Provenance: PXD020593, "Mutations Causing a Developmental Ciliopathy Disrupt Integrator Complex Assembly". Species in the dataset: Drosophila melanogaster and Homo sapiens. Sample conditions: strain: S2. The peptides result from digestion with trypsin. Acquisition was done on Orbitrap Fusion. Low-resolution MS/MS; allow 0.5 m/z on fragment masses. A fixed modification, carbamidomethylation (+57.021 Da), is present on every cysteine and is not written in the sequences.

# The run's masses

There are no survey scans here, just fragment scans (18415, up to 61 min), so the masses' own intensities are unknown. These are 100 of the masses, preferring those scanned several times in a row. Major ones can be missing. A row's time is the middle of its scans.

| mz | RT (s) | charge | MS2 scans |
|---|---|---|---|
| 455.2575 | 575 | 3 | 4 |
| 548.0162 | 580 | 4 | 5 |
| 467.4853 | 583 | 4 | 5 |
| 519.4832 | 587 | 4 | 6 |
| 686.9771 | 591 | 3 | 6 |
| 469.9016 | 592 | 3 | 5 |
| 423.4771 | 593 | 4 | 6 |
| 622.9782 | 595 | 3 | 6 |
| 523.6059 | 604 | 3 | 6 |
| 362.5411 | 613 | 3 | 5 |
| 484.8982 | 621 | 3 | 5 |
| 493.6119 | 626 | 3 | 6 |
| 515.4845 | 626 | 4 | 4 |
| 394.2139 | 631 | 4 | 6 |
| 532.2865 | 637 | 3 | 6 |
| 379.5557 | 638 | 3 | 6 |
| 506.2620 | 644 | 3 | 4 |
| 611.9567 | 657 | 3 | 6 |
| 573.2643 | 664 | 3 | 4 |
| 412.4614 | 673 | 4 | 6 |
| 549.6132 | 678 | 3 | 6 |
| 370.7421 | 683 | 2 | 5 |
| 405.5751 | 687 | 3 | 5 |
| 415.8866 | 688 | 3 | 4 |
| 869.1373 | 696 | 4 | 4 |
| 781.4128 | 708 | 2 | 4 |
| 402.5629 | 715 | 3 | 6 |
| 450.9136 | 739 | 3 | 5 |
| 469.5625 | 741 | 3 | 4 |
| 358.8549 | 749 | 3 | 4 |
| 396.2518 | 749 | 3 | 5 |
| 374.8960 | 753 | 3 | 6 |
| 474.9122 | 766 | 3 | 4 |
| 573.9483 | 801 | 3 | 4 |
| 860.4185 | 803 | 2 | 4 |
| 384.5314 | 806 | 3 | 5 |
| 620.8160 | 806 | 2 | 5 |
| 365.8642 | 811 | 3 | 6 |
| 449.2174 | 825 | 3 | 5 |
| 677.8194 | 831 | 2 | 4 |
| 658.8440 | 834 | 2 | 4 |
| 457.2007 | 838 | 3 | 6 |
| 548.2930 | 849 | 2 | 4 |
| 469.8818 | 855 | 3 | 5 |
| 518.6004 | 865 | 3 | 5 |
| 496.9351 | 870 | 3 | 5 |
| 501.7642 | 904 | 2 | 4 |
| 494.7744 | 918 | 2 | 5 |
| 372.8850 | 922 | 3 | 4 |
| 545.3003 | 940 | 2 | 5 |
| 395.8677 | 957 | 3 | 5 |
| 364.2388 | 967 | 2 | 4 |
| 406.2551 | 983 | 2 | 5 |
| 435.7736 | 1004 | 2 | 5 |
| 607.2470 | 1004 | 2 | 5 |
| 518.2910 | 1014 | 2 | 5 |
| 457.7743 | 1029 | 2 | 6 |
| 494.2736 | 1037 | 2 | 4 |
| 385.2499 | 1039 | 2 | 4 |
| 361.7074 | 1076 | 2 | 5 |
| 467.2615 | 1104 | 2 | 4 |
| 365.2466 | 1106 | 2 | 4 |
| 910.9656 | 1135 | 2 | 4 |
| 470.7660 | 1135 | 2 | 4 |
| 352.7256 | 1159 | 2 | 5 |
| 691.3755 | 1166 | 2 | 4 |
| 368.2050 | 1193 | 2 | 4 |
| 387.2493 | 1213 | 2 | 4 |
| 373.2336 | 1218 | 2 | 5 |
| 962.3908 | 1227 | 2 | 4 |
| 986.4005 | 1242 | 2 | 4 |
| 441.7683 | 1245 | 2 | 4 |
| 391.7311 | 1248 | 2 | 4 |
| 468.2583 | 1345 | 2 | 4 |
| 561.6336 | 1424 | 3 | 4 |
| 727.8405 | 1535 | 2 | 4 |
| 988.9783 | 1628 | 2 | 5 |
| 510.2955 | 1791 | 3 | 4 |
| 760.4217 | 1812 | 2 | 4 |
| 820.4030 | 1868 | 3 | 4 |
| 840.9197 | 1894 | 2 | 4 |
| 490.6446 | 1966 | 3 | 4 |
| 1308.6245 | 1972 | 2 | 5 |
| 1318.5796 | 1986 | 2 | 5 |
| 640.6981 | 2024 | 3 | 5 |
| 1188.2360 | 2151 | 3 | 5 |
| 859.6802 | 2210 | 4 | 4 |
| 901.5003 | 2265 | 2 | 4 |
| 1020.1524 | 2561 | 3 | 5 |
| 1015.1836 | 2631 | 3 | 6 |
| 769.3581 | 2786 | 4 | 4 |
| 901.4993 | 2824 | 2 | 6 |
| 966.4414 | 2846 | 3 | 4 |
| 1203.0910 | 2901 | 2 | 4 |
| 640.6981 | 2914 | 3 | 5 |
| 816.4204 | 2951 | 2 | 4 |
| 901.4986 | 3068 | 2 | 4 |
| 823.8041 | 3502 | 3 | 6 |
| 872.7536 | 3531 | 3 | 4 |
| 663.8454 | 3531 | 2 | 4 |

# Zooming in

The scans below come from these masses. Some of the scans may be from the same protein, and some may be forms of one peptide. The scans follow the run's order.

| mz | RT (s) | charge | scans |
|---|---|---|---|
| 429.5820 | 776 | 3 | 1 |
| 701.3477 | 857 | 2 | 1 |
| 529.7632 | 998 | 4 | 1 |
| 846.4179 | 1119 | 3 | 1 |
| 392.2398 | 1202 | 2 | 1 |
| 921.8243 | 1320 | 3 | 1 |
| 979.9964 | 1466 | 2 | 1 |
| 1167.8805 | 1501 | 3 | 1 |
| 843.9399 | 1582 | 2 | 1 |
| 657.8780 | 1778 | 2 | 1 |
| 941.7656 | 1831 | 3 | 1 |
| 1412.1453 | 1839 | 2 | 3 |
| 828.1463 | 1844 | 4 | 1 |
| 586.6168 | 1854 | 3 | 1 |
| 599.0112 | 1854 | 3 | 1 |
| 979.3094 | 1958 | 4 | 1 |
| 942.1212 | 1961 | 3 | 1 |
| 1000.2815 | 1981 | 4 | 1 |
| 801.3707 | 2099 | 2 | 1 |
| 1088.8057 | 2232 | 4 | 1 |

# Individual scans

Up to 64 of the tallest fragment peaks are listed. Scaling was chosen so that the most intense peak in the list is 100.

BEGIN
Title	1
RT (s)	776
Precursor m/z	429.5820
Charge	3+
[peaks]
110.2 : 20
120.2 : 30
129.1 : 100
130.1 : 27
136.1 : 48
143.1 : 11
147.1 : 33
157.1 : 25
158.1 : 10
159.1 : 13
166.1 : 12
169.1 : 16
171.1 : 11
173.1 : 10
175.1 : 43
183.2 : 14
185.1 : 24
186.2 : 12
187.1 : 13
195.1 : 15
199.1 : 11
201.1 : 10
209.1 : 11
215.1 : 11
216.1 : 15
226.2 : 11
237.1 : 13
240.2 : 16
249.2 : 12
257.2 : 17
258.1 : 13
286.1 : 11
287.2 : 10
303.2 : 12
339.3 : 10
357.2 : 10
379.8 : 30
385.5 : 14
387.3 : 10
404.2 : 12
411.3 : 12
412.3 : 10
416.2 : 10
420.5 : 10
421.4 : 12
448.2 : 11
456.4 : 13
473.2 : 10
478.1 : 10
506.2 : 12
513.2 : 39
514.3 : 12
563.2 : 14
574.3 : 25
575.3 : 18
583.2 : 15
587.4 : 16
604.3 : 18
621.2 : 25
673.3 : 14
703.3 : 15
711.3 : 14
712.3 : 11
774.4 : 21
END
Fragment annotation: 147.1: y1 +K, 404.2: y3 +KE, 604.3: y5 +AE, 703.3: y6 +V, 774.4: y7 +A, 587.4: y11++, 185.1: b2 +IA, 513.2: b5 +NTL, 506.2: b10++, 129.1: y1-H2O, 514.3: b5 13C
Top hit: IANTLAVAEKEK
Confidence in the match: very strong
Source protein: IP13307p (CG15415, Q4V527)

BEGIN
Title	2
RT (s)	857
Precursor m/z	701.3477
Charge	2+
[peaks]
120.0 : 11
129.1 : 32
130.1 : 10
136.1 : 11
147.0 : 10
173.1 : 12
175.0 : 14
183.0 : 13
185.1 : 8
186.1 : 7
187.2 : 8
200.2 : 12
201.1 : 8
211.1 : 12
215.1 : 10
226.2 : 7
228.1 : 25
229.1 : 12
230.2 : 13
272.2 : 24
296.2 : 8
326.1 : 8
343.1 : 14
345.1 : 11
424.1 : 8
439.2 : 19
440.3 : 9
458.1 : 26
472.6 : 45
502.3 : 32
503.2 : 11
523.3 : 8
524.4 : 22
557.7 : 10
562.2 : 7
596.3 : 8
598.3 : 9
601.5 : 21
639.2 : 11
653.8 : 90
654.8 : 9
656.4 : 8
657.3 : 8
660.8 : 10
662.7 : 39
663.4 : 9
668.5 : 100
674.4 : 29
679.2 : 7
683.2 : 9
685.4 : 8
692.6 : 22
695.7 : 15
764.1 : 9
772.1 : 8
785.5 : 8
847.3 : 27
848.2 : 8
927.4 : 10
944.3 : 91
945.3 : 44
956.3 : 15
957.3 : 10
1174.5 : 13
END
Fragment annotation: 147.0: y1 +K, 562.2: y5, 847.3: y8 +PST, 424.1: y8++, 944.3: y9 +P, 472.6: y9++, 1174.5: y11 +DD, 228.1: b2 +LN, 343.1: b3 +D, 458.1: b4 +D, 129.1: y1-H2O, 211.1: b2-NH3, 326.1: b3-NH3, 200.2: a2, 927.4: y9-NH3 or b9, 848.2: y8 13C, 945.3: y9 13C
Top hit: LNDDPPSTSTLNK
Confidence in the match: very strong
Source protein: Tonsoku-like protein (CG7457, Q9VSA4)

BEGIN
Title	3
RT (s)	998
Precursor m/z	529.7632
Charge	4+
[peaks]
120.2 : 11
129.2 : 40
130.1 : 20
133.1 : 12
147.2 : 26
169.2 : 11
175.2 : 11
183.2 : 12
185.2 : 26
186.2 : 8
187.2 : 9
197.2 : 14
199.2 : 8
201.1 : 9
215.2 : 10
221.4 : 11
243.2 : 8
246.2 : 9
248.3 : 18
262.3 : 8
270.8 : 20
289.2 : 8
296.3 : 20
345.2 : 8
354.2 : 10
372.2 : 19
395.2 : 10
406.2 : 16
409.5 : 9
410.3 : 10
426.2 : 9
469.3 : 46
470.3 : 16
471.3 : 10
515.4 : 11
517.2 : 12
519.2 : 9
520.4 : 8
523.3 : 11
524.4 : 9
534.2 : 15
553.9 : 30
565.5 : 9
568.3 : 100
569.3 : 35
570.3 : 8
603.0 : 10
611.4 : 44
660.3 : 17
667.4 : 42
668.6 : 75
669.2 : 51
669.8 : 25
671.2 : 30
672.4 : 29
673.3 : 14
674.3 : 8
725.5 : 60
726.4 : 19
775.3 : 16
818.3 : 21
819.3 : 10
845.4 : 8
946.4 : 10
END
Fragment annotation: 147.2: y1 +K, 246.2: y2 +V, 406.2: y3 +C, 534.2: y4 +Q, 671.2: y5 +H, 818.3: y6 +F, 946.4: y7 +Q, 553.9: y8++ +C, 611.4: y9++ +D, 668.6: y10++ +D, 725.5: y11++ +I, 775.3: y12++ +V, 469.3: b5, 568.3: b6 +V, 667.4: b7 +V, 517.2: y4-NH3 or y12+++, 120.2: immonium F, 470.3: b5 13C, 569.3: b6 13C, 819.3: y6 13C
Top hit: SGKPVVVIDDCQFHQCVK
Confidence in the match: very strong
Source protein: Adaptor protein complex 2, mu subunit, isoform A (AP-2mu, O62530)

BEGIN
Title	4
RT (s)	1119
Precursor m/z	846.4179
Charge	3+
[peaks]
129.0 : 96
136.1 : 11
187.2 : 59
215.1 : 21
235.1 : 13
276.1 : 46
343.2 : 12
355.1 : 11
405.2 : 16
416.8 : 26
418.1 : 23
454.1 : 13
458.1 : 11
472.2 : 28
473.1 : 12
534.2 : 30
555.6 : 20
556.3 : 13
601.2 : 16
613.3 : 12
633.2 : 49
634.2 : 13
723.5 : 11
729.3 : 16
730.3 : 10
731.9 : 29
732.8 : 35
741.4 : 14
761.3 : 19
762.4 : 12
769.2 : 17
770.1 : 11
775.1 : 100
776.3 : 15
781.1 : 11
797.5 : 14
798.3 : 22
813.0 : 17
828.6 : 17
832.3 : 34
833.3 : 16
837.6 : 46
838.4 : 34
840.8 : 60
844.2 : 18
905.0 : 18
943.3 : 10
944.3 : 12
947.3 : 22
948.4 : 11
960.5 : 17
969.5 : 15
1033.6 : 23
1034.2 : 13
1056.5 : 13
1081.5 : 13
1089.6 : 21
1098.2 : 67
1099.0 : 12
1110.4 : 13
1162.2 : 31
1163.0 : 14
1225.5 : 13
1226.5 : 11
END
Fragment annotation: 276.1: y2 +TR, 405.2: y3 +E, 534.2: y4 +E, 633.2: y5 +V, 761.3: y6 +K, 832.3: y7 +A, 416.8: y7++, 947.3: y8 +D, 1110.4: y9 +Y, 1225.5: y10 +D, 613.3: y10++, 741.4: y12++ +QQ, 798.3: y13++ +L, 905.0: y15++ +DV, 1033.6: y17++ +EQ, 1098.2: y18++ +E, 1162.2: y19++ +K, 775.1: y19+++, 215.1: b2 +TL, 343.2: b3 +K, 601.2: b5 +EE, 729.3: b6 +Q, 844.2: b7 +D, 943.3: b8 +V, 1056.5: b9 +L, 454.1: b4-H2O, 187.2: a2, 472.2: b4 or b8++, 136.1: immonium Y, 634.2: y5 13C, 762.4: y6 13C, 833.3: y7 13C, 948.4: y8 13C, 1226.5: y10 13C
Top hit: TLKEEQDVLQQDYDAKVEETR
Confidence in the match: very strong
Source protein: IP13307p (CG15415, Q4V527)

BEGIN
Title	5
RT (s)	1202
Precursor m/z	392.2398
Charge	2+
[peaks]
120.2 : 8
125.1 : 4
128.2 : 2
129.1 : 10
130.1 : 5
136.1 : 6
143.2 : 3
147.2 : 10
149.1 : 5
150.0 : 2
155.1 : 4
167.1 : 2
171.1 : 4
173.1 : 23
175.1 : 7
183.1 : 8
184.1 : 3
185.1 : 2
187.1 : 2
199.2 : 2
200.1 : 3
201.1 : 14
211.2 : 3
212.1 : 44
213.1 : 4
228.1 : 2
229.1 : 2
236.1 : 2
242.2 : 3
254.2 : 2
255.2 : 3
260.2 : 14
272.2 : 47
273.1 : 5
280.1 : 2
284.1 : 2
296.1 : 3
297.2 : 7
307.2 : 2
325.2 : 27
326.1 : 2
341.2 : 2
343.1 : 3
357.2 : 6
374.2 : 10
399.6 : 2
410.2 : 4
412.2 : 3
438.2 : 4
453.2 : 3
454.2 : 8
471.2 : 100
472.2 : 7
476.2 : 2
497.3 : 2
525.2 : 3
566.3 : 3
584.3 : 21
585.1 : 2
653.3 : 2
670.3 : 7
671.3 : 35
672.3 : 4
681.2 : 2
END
Fragment annotation: 147.2: y1 +K, 357.2: y3 +LP, 471.2: y4 +N, 584.3: y5 +L, 200.1: b2 +QA, 129.1: y1-H2O, 454.2: y4-NH3, 183.1: b2-NH3, 296.1: b3-NH3, 410.2: b4-NH3, 472.2: y4 13C, 585.1: y5 13C
Top hit: QALNLPK
Confidence in the match: very weak
Source protein: GH24245p (Dmel\CG4610, Q9W245), if the peptide is right

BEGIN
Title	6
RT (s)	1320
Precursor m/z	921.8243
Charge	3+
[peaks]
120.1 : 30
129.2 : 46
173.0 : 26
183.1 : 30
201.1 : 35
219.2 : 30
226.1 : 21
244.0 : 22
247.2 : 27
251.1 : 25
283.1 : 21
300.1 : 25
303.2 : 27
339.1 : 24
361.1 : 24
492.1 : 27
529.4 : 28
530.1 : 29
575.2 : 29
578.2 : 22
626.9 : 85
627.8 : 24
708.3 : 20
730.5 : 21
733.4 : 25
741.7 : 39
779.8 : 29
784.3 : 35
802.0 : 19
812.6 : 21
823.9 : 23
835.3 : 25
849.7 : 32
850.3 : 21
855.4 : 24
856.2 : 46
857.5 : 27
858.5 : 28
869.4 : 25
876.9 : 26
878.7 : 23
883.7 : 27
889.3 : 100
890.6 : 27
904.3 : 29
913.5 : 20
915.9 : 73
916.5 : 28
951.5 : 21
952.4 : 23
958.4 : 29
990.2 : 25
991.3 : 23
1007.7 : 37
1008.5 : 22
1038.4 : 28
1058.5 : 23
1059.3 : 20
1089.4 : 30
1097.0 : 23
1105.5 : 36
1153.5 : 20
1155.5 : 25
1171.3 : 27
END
Fragment annotation: 303.2: y2 +QR, 201.1: y3++ +P, 951.5: y8, 1038.4: y9 +S, 1153.5: y10 +D, 1105.5: y20++, 855.4: b8, 915.9: prec-H2O+++
Top hit: ESPIKQDGTLSVEILDSPTPQKPQR
Confidence in the match: strong
Source protein: IP13307p (CG15415, Q4V527)

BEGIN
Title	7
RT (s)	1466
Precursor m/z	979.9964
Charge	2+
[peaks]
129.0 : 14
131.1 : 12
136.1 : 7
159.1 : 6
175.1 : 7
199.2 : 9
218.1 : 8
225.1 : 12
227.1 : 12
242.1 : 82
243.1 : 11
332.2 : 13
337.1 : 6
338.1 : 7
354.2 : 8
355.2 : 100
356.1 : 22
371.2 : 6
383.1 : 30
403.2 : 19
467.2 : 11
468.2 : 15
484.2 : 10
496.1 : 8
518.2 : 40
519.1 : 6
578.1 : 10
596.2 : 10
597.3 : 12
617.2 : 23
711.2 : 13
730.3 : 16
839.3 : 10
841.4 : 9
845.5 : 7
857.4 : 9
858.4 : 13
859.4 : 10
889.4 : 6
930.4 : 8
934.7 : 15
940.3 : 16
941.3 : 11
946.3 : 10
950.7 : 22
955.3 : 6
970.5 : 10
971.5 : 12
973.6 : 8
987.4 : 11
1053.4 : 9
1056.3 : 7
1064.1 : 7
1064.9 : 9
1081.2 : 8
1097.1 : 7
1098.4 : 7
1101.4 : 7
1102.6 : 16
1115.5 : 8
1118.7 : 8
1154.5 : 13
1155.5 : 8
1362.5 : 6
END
Fragment annotation: 218.1: y2 +AK, 332.2: y3 +N, 403.2: y4 +A, 518.2: y5 +D, 617.2: y6 +V, 730.3: y7 +L, 858.4: y8 +Q, 987.4: y9 +E, 1115.5: y10 +Q, 1362.5: y12 +SC, 242.1: b2 +LQ, 355.2: b3 +L, 468.2: b4 +L, 597.3: b5 +E, 1101.4: b9, 129.0: y1-H2O, 841.4: y8-NH3, 1098.4: y10-NH3, 225.1: b2-NH3, 337.1: b3-H2O, 338.1: b3-NH3, 955.3: b8-NH3, 356.1: b3 13C, 519.1: y5 13C
Top hit: LQLLESCQEQLVDANAK
Confidence in the match: very strong
Source protein: IP13307p (CG15415, Q4V527)

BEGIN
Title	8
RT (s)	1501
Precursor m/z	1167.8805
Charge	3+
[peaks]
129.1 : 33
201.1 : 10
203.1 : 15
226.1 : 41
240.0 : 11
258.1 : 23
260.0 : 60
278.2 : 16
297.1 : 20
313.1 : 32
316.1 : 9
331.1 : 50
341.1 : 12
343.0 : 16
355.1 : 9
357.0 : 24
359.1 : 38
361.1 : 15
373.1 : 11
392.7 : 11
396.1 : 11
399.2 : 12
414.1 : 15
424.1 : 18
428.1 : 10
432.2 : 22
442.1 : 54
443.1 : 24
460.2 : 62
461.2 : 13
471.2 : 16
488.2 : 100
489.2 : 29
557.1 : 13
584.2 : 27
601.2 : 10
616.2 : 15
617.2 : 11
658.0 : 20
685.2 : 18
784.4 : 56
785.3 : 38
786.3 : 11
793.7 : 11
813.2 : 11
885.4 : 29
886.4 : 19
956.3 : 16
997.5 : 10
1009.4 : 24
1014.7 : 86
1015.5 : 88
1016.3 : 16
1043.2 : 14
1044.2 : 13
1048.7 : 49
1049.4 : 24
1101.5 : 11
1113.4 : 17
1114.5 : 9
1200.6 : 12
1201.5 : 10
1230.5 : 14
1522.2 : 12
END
Fragment annotation: 278.2: y2 +MK, 488.2: y4 +PL, 616.2: y5 +K, 784.4: y7 +PA, 392.7: y7++, 885.4: y8 +T, 1200.6: y11 +SVE, 658.0: y12++ +N, 793.7: y15++ +TGL, 1101.5: y20++, 1230.5: y22++ +QE, 1522.2: y27++, 1048.7: y28+++ +T, 203.1: b2 +SD, 260.0: b3 +G, 359.1: b4 +V, 460.2: b5 +T, 557.1: b6 +P, 685.2: b7 +Q, 1009.4: b18++, 129.1: y1-H2O, 373.1: y3-H2O, 471.2: y4-NH3, 997.5: y9-NH3, 341.1: b4-H2O, 442.1: b5-H2O, 331.1: a4, 432.2: a5, 1014.7: y27+++ or y9, 461.2: b5 13C, 489.2: y4 13C, 886.4: y8 13C, 1201.5: y11 13C
Top hit: SDGVTPQMNIQEDENEETGLNSVETPAKPLMK
Confidence in the match: very strong
Source protein: IP13307p (CG15415, Q4V527)

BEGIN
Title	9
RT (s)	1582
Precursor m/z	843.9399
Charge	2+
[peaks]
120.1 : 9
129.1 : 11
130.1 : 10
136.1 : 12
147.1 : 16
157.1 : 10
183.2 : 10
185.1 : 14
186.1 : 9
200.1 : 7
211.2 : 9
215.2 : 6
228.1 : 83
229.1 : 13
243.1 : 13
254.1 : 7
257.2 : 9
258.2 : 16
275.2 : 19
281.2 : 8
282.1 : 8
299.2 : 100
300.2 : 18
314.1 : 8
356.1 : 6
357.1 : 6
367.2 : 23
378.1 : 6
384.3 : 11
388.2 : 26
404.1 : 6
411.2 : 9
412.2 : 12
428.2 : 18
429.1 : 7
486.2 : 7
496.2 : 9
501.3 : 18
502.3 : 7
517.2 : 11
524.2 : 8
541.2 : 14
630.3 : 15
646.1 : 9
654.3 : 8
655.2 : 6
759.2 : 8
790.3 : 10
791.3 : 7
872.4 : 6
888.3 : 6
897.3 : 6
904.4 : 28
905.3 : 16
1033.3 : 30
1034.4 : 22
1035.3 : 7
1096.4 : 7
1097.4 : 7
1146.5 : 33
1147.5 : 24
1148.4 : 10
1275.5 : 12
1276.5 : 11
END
Fragment annotation: 147.1: y1 +K, 275.2: y2 +Q, 388.2: y3 +L, 501.3: y4 +L, 630.3: y5 +E, 790.3: y6 +C, 904.4: y7 +N, 1033.3: y8 +E, 517.2: y8++, 1146.5: y9 +L, 1275.5: y10 +E, 228.1: b2 +LN, 299.2: b3 +A, 412.2: b4 +L, 541.2: b5 +E, 654.3: b6 +L, 897.3: b8 +EN, 129.1: y1-H2O, 257.2: y2-H2O, 258.2: y2-NH3, 211.2: b2-NH3, 281.2: b3-H2O, 282.1: b3-NH3, 524.2: b5-NH3, 200.1: a2, 384.3: a4, 502.3: y4 13C, 905.3: y7 13C, 1034.4: y8 13C, 1147.5: y9 13C, 1276.5: y10 13C
Top hit: LNALELENCELLQK
Confidence in the match: very strong
Source protein: IP13307p (CG15415, Q4V527)

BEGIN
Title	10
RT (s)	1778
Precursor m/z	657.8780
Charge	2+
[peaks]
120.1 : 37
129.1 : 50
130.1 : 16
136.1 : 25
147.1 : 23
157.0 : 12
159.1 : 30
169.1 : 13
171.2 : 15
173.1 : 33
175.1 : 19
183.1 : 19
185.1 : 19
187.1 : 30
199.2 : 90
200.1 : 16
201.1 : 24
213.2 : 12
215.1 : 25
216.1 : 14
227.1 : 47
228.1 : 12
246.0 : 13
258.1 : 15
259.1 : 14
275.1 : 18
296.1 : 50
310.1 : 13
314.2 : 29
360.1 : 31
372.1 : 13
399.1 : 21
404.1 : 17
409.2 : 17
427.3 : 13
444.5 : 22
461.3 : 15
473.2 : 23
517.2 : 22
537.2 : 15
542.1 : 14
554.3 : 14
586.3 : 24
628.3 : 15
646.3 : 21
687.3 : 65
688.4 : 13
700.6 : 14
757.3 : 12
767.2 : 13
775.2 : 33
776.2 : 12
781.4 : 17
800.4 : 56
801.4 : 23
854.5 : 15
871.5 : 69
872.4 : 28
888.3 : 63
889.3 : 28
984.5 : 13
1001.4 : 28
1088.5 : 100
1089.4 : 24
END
Fragment annotation: 147.1: y1 +K, 275.1: y2 +Q, 404.1: y3 +E, 517.2: y4 +I, 646.3: y5 +E, 775.2: y6 +E, 888.3: y7 +I, 1001.4: y8 +I, 1088.5: y9 +S, 227.1: b2 +LL, 314.2: b3 +S, 427.3: b4 +I, 129.1: y1-H2O, 258.1: y2-NH3, 628.3: y5-H2O, 757.3: y6-H2O, 296.1: b3-H2O, 409.2: b4-H2O, 199.2: a2, 776.2: y6 13C, 889.3: y7 13C, 1089.4: y9 13C
Top hit: LLSIIEEIEQK
Confidence in the match: very strong
Source protein: Retinoblastoma family protein (Rbf, Q24472)

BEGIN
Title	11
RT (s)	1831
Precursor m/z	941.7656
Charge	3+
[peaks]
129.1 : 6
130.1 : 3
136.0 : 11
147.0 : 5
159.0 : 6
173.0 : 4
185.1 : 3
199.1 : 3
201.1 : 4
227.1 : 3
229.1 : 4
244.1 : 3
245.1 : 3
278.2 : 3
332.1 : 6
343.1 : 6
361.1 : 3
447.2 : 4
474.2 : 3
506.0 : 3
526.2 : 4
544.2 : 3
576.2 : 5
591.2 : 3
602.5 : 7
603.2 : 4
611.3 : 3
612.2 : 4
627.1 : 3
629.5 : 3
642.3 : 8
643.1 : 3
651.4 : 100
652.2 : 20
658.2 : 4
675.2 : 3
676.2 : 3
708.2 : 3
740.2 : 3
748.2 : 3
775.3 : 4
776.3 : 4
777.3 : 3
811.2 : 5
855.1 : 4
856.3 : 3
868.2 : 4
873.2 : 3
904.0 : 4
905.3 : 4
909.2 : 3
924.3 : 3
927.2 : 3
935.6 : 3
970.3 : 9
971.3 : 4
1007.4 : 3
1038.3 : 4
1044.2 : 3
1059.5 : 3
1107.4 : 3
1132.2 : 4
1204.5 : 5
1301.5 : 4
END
Fragment annotation: 332.1: y3 +GQK, 447.2: y4 +N[Deamidated], 576.2: y5 +E, 675.2: y6 +V, 776.3: y7 +T, 1107.4: y10 +TTE, 1204.5: y11 +P, 1301.5: y12 +P, 651.4: y12++, 361.1: b3 +SSW, 775.3: b7, 136.0: immonium Y, 159.0: immonium W
Top hit: SSWADEVELDYGGLPPTTETVEN[Deamidated]GQK
Confidence in the match: very strong
Source protein: Eukaryotic translation initiation factor 3 subunit G-1 (eIF3g1, Q9W4X7)

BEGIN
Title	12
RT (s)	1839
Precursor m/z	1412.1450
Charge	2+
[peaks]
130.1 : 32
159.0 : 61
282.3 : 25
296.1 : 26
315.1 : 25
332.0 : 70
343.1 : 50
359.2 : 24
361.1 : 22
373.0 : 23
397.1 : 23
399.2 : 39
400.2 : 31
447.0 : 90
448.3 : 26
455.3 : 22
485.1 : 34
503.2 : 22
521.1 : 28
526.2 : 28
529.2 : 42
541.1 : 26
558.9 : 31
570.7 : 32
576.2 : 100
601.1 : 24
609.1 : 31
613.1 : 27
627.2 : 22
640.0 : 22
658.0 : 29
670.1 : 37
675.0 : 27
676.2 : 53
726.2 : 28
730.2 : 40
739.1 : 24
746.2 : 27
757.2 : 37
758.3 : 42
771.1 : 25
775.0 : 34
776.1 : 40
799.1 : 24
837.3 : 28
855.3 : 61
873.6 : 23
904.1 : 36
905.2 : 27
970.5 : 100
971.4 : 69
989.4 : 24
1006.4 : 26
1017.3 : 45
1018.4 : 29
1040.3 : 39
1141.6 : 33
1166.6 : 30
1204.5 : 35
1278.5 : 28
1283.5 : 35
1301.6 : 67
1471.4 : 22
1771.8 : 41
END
Same neutral mass as scan 11, at another charge and at about the same time. Shared peaks include that scan's b7, y3, y4, y5, y6, y7, y11 and y12.
Fragment annotation: 332.0: y3 +GQK, 447.0: y4 +N[Deamidated], 576.2: y5 +E, 675.0: y6 +V, 776.1: y7 +T, 1006.4: y9 +TE, 1204.5: y11 +PT, 1301.6: y12 +P, 1471.4: y14 +GL, 361.1: b3 +SSW, 676.2: b6 +ADE, 775.0: b7 +V, 904.1: b8 +E, 1017.3: b9 +L, 315.1: y3-NH3, 837.3: y16-H2O++, 529.2: b5-H2O, 658.0: b6-H2O, 757.2: b7-H2O, 989.4: a9 or y9-NH3, 159.0: immonium W, 1018.4: b9 13C
Top hit: SSWADEVELDYGGLPPTTETVEN[Deamidated]GQK
Confidence in the match: very strong
Source protein: Eukaryotic translation initiation factor 3 subunit G-1 (eIF3g1, Q9W4X7)

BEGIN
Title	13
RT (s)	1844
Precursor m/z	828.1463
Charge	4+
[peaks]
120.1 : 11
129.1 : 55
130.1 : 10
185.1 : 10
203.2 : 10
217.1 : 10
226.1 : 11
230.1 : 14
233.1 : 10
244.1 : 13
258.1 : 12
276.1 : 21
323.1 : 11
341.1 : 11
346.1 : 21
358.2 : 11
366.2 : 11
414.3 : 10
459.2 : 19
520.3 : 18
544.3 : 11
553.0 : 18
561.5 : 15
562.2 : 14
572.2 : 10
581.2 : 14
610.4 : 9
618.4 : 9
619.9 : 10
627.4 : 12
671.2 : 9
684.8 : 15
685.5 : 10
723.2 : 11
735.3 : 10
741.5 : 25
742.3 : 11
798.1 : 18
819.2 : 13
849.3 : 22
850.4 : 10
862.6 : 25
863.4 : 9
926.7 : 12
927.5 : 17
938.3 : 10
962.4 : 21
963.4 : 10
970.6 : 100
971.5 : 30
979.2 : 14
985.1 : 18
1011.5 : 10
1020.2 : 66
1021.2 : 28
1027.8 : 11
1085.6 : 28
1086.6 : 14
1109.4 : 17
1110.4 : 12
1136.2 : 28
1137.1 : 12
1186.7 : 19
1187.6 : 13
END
Fragment annotation: 276.1: y2 +EK, 735.3: y6, 849.3: y7 +N, 962.4: y8 +L, 1109.4: y9 +F, 741.5: y12++ +IMQ, 798.1: y13++ +I, 862.6: y14++ +E, 970.6: y16++ +SE, 1020.2: y17++ +V, 1085.6: y18++ +M, 1136.2: y19++ +T, 1186.7: y20++ +T, 985.1: y26+++, 230.1: b2 +ND, 358.2: b3 +K, 723.2: b7, 938.3: b9 +SQ, 129.1: y1-H2O, 258.1: y2-H2O, 341.1: b3-NH3, 520.3: y4 or b10++, 120.1: immonium F, 850.4: y7 13C, 963.4: y8 13C, 1110.4: y9 13C
Top hit: NDKPGPNSQTTMVSEEIIMQFLNSKEDEK
Confidence in the match: very strong
Source protein: Eukaryotic translation initiation factor 3 subunit G-1 (eIF3g1, Q9W4X7)

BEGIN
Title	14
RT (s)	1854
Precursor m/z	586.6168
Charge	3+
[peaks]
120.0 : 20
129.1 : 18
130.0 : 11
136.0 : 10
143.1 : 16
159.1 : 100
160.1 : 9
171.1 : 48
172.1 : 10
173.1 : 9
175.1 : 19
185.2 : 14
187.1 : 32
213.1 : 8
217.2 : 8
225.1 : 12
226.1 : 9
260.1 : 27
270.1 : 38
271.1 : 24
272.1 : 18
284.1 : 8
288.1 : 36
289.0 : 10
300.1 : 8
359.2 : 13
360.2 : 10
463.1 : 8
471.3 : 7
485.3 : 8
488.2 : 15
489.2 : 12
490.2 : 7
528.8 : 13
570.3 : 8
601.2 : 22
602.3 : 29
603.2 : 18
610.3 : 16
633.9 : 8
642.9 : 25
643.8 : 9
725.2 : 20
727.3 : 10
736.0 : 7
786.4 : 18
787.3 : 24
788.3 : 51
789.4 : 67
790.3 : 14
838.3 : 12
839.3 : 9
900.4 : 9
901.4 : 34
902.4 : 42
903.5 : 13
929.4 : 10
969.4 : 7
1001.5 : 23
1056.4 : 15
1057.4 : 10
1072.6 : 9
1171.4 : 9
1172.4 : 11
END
Fragment annotation: 175.1: y1 +R, 463.1: y3 +CK, 610.3: y4 +F, 725.2: y5 +D, 838.3: y6 +L, 969.4: y7 +M, 485.3: y7++, 1056.4: y8 +S, 528.8: y8++, 1171.4: y9 +D, 642.9: y10++ +L, 736.0: y11++ +W, 786.4: y12++ +T, 187.1: b2 +SV, 288.1: b3 +T, 789.4: b7, 633.9: y10-H2O++, 270.1: b3-H2O, 570.3: b5-NH3, 902.4: b8-H2O, 260.1: a3, 120.0: immonium F, 159.1: immonium W, 790.3: b7 13C, 903.5: b8-H2O 13C, 1057.4: y8 13C
Top hit: SVTWLDSMLDFCKR
Confidence in the match: very strong
Source protein: IP13307p (CG15415, Q4V527)

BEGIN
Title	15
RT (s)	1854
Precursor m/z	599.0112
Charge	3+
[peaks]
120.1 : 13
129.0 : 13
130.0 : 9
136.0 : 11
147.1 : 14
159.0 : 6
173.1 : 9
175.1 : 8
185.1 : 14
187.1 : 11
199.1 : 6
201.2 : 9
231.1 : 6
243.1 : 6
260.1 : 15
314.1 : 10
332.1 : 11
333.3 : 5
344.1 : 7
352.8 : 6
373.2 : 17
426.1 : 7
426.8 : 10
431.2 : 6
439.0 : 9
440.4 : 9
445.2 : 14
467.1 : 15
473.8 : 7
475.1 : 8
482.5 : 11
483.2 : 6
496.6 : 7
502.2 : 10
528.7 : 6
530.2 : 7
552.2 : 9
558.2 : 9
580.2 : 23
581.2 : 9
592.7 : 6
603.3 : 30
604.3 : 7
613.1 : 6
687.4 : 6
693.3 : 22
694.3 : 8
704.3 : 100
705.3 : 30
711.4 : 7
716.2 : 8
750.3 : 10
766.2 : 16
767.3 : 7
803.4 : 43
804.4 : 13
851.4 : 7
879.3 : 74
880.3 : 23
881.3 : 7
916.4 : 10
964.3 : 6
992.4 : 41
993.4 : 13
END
Fragment annotation: 147.1: y1 +K, 260.1: y2 +L, 373.2: y3 +L, 187.1: y3++, 502.2: y4 +E, 603.3: y5 +T, 704.3: y6 +T, 352.8: y6++, 803.4: y7 +V, 916.4: y8 +L, 201.2: b2 +LS, 467.1: b4 +EH, 580.2: b5 +L, 693.3: b6 +L, 750.3: b7 +G, 879.3: b8 +E, 440.4: b8++, 992.4: b9 +L, 496.6: b9++, 129.0: y1-H2O, 243.1: y2-NH3, 687.4: y6-NH3, 431.2: b8-H2O++, 173.1: a2, 552.2: a5 or y10++, 581.2: b5 13C, 604.3: y5 13C, 694.3: b6 13C, 705.3: y6 13C, 804.4: y7 13C, 880.3: b8 13C, 993.4: b9 13C
Top hit: LSEHLLGELVTTELLK
Confidence in the match: very strong
Source protein: LD32860p (CC8, Q7K3E9)

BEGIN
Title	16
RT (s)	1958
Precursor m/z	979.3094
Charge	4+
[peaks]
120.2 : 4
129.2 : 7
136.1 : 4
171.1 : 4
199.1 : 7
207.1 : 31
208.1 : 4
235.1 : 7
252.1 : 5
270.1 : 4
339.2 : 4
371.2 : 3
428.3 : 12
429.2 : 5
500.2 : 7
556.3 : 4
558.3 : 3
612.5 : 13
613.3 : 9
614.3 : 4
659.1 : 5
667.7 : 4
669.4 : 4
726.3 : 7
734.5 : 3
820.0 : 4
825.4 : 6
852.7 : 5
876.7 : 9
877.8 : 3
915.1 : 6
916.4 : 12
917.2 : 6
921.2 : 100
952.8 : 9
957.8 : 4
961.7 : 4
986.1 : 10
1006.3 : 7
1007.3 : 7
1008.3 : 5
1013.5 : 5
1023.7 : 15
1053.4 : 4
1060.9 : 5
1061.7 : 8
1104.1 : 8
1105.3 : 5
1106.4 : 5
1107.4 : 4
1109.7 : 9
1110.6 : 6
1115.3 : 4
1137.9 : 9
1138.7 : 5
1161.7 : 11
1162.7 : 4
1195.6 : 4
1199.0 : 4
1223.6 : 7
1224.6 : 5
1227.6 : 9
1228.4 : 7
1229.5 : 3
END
Fragment annotation: 428.3: y4, 556.3: y5 +K, 669.4: y6 +L, 1013.5: y9 +SQE, 612.5: y11++ +PL, 876.7: y24+++, 952.8: y26+++ +LD, 1023.7: y28+++ +IV, 1137.9: y31+++ +TEI, 1161.7: y32+++ +A, 1227.6: y34+++ +PT, 235.1: b2 +SF, 129.2: y1-H2O, 207.1: a2, 120.2: immonium F, 429.2: y4 13C
Top hit: SFPTATEIIVLDAPLKPAIKEEVVEPLSQELKPALK
Confidence in the match: very strong
Source protein: IP13307p (CG15415, Q4V527)

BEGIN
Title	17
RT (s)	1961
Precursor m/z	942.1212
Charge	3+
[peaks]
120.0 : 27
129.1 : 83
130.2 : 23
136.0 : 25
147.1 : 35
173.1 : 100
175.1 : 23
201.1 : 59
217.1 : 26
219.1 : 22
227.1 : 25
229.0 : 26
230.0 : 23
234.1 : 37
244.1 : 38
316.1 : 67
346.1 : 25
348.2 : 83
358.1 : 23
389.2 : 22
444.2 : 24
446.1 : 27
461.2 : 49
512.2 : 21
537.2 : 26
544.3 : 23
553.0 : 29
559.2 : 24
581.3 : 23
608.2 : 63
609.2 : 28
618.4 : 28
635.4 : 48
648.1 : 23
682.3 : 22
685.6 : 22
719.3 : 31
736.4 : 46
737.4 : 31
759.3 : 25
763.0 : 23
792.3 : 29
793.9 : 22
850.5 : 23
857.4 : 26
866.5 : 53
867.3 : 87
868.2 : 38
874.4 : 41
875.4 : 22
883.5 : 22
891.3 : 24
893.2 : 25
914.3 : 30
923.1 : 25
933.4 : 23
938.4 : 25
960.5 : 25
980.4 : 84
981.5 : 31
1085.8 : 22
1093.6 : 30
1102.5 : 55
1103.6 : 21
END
Fragment annotation: 147.1: y1 +K, 234.1: y2 +S, 348.2: y3 +N, 461.2: y4 +L, 608.2: y5 +F, 736.4: y6 +Q, 867.3: y7 +M, 980.4: y8 +I, 1093.6: y9 +I, 358.1: b3 +NDK, 512.2: b5 +PG, 938.4: b9, 866.5: b16++, 923.1: b17++ +I, 129.1: y1-H2O, 217.1: y2-NH3, 444.2: y4-NH3, 792.3: b8-H2O, 857.4: b16-H2O++, 581.3: a6, 120.0: immonium F, 868.2: y7 13C, 981.5: y8 13C
Top hit: NDKPGPNSQTTM[Oxidation]VSEEIIMQFLNSK
Confidence in the match: very strong
Source protein: Eukaryotic translation initiation factor 3 subunit G-1 (eIF3g1, Q9W4X7)

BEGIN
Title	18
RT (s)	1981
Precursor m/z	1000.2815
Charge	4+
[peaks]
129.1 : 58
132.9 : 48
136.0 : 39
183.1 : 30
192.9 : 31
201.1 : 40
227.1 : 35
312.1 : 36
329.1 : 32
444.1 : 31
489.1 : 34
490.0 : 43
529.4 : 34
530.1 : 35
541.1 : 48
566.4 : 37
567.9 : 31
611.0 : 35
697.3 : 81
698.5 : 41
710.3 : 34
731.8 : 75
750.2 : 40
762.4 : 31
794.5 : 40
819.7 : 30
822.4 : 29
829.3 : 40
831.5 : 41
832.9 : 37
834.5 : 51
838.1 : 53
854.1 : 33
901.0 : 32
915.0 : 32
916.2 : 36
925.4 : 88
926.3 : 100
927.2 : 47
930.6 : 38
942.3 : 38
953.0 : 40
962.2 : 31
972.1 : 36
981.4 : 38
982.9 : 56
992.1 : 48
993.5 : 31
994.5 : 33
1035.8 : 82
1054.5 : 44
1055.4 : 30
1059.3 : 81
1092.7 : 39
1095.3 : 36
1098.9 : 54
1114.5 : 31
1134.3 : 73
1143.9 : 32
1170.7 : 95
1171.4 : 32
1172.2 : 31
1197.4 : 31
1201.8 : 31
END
Fragment annotation: 697.3: y7, 925.4: y9 +PM, 1054.5: y10 +E, 490.0: b4, 1059.3: b10, 698.5: y7 13C, 1055.4: y10 13C
Top hit: ESLCPSNASLLKPDALTMPGLKPPAELLEPMPAPATIK
Confidence in the match: strong
Source protein: Cyclin-T (CycT, O96433)

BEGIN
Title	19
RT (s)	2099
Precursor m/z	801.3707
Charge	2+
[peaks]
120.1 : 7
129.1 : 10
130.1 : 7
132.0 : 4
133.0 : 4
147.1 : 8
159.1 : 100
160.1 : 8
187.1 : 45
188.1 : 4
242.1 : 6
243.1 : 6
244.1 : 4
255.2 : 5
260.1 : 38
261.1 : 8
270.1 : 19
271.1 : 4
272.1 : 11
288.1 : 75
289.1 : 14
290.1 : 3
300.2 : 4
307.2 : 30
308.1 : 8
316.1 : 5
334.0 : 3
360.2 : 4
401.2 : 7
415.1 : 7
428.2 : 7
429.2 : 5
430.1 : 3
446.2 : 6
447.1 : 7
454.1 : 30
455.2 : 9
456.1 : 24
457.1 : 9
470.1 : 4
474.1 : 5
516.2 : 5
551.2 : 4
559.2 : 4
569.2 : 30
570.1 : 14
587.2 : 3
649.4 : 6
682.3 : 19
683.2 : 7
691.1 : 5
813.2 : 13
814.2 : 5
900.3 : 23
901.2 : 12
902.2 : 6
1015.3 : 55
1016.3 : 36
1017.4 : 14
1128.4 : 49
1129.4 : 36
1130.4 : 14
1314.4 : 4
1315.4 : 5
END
Relative to scan 14, this peptide measures about 156.10 Da lighter. Shared peaks include that scan's b2 and b3. Moved by the same mass: scan 14's y3 to 307.2 (y2 here), y4 to 454.1 (y3 here), y5 to 569.2 (y4 here), y6 to 682.3 (y5 here), y7 to 813.2 (y6 here).
Fragment annotation: 147.1: y1 +K, 307.2: y2 +C, 454.1: y3 +F, 569.2: y4 +D, 682.3: y5 +L, 813.2: y6 +M, 900.3: y7 +S, 1015.3: y8 +D, 1128.4: y9 +L, 1314.4: y10 +W, 187.1: b2 +SV, 288.1: b3 +T, 474.1: b4 +W, 587.2: b5 +L, 129.1: y1-H2O, 551.2: y4-H2O, 270.1: b3-H2O, 456.1: b4-H2O, 260.1: a3, 446.2: a4, 120.1: immonium F, 455.2: y3 13C, 457.1: b4-H2O 13C, 570.1: y4 13C, 683.2: y5 13C, 814.2: y6 13C, 901.2: y7 13C, 1016.3: y8 13C, 1129.4: y9 13C
Top hit: SVTWLDSMLDFCK
Confidence in the match: very strong
Source protein: IP13307p (CG15415, Q4V527)

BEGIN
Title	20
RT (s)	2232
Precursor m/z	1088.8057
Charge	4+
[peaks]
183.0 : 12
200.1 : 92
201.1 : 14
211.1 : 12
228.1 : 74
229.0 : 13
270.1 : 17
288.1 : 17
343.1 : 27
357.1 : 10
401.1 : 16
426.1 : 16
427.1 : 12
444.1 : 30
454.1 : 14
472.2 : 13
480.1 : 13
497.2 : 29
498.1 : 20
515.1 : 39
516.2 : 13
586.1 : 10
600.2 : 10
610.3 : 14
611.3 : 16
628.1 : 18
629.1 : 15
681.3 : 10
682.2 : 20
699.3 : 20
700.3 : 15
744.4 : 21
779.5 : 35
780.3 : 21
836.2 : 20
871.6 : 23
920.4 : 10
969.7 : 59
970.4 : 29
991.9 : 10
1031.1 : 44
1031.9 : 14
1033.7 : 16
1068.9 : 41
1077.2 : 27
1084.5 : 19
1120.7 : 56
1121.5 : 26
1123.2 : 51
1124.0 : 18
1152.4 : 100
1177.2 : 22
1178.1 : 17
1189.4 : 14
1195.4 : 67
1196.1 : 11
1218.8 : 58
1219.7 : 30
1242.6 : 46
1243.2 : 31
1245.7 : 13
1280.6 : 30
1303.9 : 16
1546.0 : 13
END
Fragment annotation: 779.5: y14++, 836.2: y15++ +I, 871.6: y16++ +A, 969.7: y18++ +PV, 1033.7: y19++ +Q, 1077.2: y20++ +S, 1120.7: y21++ +S, 1177.2: y22++ +L, 1245.7: y23++ +H, 1546.0: y28++, 1031.1: y28+++, 1068.9: y29+++ +L, 1123.2: y30+++ +Y, 1218.8: y33+++ +AES, 1242.6: y34+++ +A, 1303.9: y36+++ +AL, 228.1: b2 +NL, 343.1: b3 +D, 444.1: b4 +T, 515.1: b5 +A, 628.1: b6 +L, 699.3: b7 +A, 211.1: b2-NH3, 497.2: b5-H2O, 610.3: b6-H2O, 611.3: b6-NH3, 681.3: b7-H2O, 200.1: a2, 426.1: b4-H2O or y3-H2O, 1084.5: prec-H2O++++, 516.2: b5 13C
Top hit: NLDTALAAESYLTQELEHLSSQPVAIASGGNVQELEELRR
Confidence in the match: very strong
Source protein: IP13307p (CG15415, Q4V527)

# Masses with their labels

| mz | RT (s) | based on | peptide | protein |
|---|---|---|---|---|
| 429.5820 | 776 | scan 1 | IANTLAVAEKEK | IP13307p (Q4V527) |
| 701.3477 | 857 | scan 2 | LNDDPPSTSTLNK | CG7457 |
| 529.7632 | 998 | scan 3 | SGKPVVVIDDCQFHQCVK | AP-2mu |
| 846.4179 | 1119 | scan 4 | TLKEEQDVLQQDYDAKVEETR | IP13307p (Q4V527) |
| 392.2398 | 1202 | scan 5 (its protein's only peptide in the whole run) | QALNLPK (only a guess) | GH24245p (Q9W245), if the peptide is right (rests on one peptide) |
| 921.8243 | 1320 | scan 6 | ESPIKQDGTLSVEILDSPTPQKPQR | IP13307p (Q4V527) |
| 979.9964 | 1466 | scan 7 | LQLLESCQEQLVDANAK | IP13307p (Q4V527) |
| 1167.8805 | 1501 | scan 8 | SDGVTPQMNIQEDENEETGLNSVETPAKPLMK | IP13307p (Q4V527) |
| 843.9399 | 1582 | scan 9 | LNALELENCELLQK | IP13307p (Q4V527) |
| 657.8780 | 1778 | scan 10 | LLSIIEEIEQK | Rbf |
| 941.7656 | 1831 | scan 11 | SSWADEVELDYGGLPPTTETVEN[Deamidated]GQK | eIF3g1 |
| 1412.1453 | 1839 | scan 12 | SSWADEVELDYGGLPPTTETVEN[Deamidated]GQK | eIF3g1 |
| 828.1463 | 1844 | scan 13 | NDKPGPNSQTTMVSEEIIMQFLNSKEDEK | eIF3g1 |
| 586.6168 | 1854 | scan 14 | SVTWLDSMLDFCKR | IP13307p (Q4V527) |
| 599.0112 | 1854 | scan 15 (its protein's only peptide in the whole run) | LSEHLLGELVTTELLK | CC8 (rests on one peptide) |
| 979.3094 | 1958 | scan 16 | SFPTATEIIVLDAPLKPAIKEEVVEPLSQELKPALK | IP13307p (Q4V527) |
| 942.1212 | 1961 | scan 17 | NDKPGPNSQTTM[Oxidation]VSEEIIMQFLNSK | eIF3g1 |
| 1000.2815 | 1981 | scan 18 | ESLCPSNASLLKPDALTMPGLKPPAELLEPMPAPATIK | CycT |
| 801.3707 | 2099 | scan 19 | SVTWLDSMLDFCK | IP13307p (Q4V527) |
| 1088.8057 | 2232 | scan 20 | NLDTALAAESYLTQELEHLSSQPVAIASGGNVQELEELRR | IP13307p (Q4V527) |

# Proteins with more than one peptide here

- Scans 1, 4, 6, 7, 8, 9, 14, 16, 19 and 20: 10 peptides of IP13307p (CG15415, Q4V527). These scans cover residues 56-95, 99-119, 151-164, 173-184, 211-227, 346-359, 470-505, 577-608 and 667-691 of its 790 residues.
- Scans 11, 12, 13 and 17: 3 peptides of Eukaryotic translation initiation factor 3 subunit G-1 (eIF3g1, Q9W4X7). These scans cover residues 9-34 and 79-107 of its 269 residues.